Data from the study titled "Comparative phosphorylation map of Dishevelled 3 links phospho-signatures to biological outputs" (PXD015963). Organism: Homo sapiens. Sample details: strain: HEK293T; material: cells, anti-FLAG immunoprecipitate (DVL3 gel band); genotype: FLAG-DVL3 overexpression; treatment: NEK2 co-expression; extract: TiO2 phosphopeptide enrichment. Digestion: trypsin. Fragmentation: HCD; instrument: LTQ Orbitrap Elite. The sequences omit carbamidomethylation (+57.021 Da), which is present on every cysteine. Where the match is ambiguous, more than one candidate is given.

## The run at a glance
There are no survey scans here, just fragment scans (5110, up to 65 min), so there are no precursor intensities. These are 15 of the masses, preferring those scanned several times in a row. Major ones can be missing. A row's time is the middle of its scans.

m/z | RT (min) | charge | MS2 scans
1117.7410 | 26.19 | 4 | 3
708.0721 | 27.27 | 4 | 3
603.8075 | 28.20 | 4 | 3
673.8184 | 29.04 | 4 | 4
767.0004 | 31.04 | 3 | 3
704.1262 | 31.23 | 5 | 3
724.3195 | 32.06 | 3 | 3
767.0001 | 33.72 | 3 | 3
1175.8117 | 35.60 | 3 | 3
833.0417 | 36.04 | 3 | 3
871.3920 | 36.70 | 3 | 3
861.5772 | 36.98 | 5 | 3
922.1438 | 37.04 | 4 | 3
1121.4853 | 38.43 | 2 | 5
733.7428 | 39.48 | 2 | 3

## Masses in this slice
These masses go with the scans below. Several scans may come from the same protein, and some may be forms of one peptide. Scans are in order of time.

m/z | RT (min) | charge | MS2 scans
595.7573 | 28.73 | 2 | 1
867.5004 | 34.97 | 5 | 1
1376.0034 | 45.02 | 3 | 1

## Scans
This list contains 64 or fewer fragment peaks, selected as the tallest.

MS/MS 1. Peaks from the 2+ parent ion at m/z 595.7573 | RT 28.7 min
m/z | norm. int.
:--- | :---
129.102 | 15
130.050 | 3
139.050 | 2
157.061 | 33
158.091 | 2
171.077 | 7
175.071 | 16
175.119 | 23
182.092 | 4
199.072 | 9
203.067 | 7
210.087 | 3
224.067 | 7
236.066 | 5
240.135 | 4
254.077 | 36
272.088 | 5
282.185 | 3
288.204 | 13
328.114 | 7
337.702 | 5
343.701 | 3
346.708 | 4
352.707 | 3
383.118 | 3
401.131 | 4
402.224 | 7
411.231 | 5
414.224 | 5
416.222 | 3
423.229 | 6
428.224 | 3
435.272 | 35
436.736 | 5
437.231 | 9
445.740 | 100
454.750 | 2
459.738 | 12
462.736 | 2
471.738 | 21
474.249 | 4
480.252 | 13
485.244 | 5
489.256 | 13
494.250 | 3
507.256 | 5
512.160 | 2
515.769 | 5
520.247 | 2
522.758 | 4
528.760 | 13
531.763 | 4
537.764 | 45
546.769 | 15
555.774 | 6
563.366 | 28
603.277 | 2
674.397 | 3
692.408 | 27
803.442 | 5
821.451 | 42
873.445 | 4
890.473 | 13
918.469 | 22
Peak labels:
* 175.119 = y1 +R
* 288.204 = y2 +L
* 435.272 = y3 +F
* 563.366 = y4 +K
* 282.185 = y4^2
* 692.408 = y5 +E
* 346.708 = y5^2
* 821.451 = y6 +E
* 411.231 = y6^2
* 203.067 = b2 +DS
* 158.091 = y1-NH3
* 674.397 = y5-H2O
* 337.702 = y5-H2O^2
* 803.442 = y6-H2O
* 402.224 = y6-H2O^2
* 890.473 = y7-H3PO4
* 445.740 = y7-H3PO4^2
* 489.256 = y8-H3PO4^2
* 272.088 = b3-H3PO4
* 401.131 = b4-H3PO4
* 175.071 = a2
* 546.769 = prec-H3PO4^2
Best match: DSS(+79.97)EEKFLR
Match confidence: very high, 99%

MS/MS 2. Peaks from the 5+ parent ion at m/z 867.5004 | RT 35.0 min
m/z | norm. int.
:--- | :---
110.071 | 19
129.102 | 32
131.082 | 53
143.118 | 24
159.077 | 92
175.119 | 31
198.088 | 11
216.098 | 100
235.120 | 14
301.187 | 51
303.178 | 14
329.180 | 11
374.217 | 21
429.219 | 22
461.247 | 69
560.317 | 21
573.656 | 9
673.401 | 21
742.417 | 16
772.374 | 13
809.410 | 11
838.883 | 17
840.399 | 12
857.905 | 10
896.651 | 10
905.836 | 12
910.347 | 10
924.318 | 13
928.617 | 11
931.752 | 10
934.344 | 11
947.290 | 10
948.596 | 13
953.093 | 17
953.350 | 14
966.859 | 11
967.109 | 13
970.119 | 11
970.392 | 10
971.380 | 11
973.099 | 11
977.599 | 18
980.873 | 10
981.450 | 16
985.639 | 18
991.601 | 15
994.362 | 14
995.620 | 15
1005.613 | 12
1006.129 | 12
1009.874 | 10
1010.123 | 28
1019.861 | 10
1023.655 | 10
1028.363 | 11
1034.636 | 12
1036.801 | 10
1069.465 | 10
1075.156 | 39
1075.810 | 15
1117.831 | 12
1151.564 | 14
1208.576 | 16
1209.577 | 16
Peak labels: nothing assigned
Best match: unassigned

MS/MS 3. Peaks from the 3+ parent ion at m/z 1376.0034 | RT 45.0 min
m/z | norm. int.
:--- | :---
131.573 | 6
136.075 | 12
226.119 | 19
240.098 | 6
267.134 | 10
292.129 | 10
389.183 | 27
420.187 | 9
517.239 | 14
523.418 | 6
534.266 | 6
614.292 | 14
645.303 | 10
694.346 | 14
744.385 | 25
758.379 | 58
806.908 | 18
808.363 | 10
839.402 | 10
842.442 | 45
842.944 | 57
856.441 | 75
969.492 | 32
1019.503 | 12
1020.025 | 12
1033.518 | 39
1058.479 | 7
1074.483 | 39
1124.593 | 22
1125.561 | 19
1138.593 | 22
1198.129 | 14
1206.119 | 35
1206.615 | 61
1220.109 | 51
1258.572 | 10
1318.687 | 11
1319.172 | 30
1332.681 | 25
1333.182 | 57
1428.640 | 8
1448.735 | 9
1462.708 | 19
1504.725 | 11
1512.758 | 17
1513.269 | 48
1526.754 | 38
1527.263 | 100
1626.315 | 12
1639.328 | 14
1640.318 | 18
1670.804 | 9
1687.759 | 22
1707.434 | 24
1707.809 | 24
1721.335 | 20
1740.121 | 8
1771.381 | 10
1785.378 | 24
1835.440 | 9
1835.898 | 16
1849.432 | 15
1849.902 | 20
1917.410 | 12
Peak labels:
* 267.134 = y2 +TF
* 1074.483 = y8
* 1687.759 = y13
* 694.346 = b12^2
* 758.379 = b13^2 +Q
* 806.908 = b14^2 +P
* 856.441 = b15^2 +V
* 969.492 = b17^2 +PE
* 1033.518 = b18^2 +Q
* 1138.593 = b20^2 +PL
* 1220.109 = b21^2 +Y
* 1332.681 = b23^2 +PQ
* 1462.708 = b25^2 +PY
* 1526.754 = b26^2 +Q
* 1639.328 = b28^2 +PQ
* 1206.615 = b11-H2O
* 389.183 = int. PYQ
* 420.187 = int. QYQ
* 517.239 = int. QPYQ
* 614.292 = int. PQPYQ
* 645.303 = int. PQYQQ
* 808.363 = int. PQYQQY
* 136.075 = Imm-Y
* 1333.182 = b23^2+i
* 1527.263 = b26^2+i
Best match: RIGRFGYGYGPYQPVPEQPLYPQPYQPQYQQYTF
Match confidence: high, 90%

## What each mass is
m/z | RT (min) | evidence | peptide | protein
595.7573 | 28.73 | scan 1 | DSS(+79.97)EEKFLR | STATH
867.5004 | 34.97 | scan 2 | unlabelled | -
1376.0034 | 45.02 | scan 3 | RIGRFGYGYGPYQPVPEQPLYPQPYQPQYQQYTF | STATH

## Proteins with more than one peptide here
- Scans 1 and 3: 2 peptides of Statherin (STATH, P02808). These scans cover residues 20-62 of its 62 residues.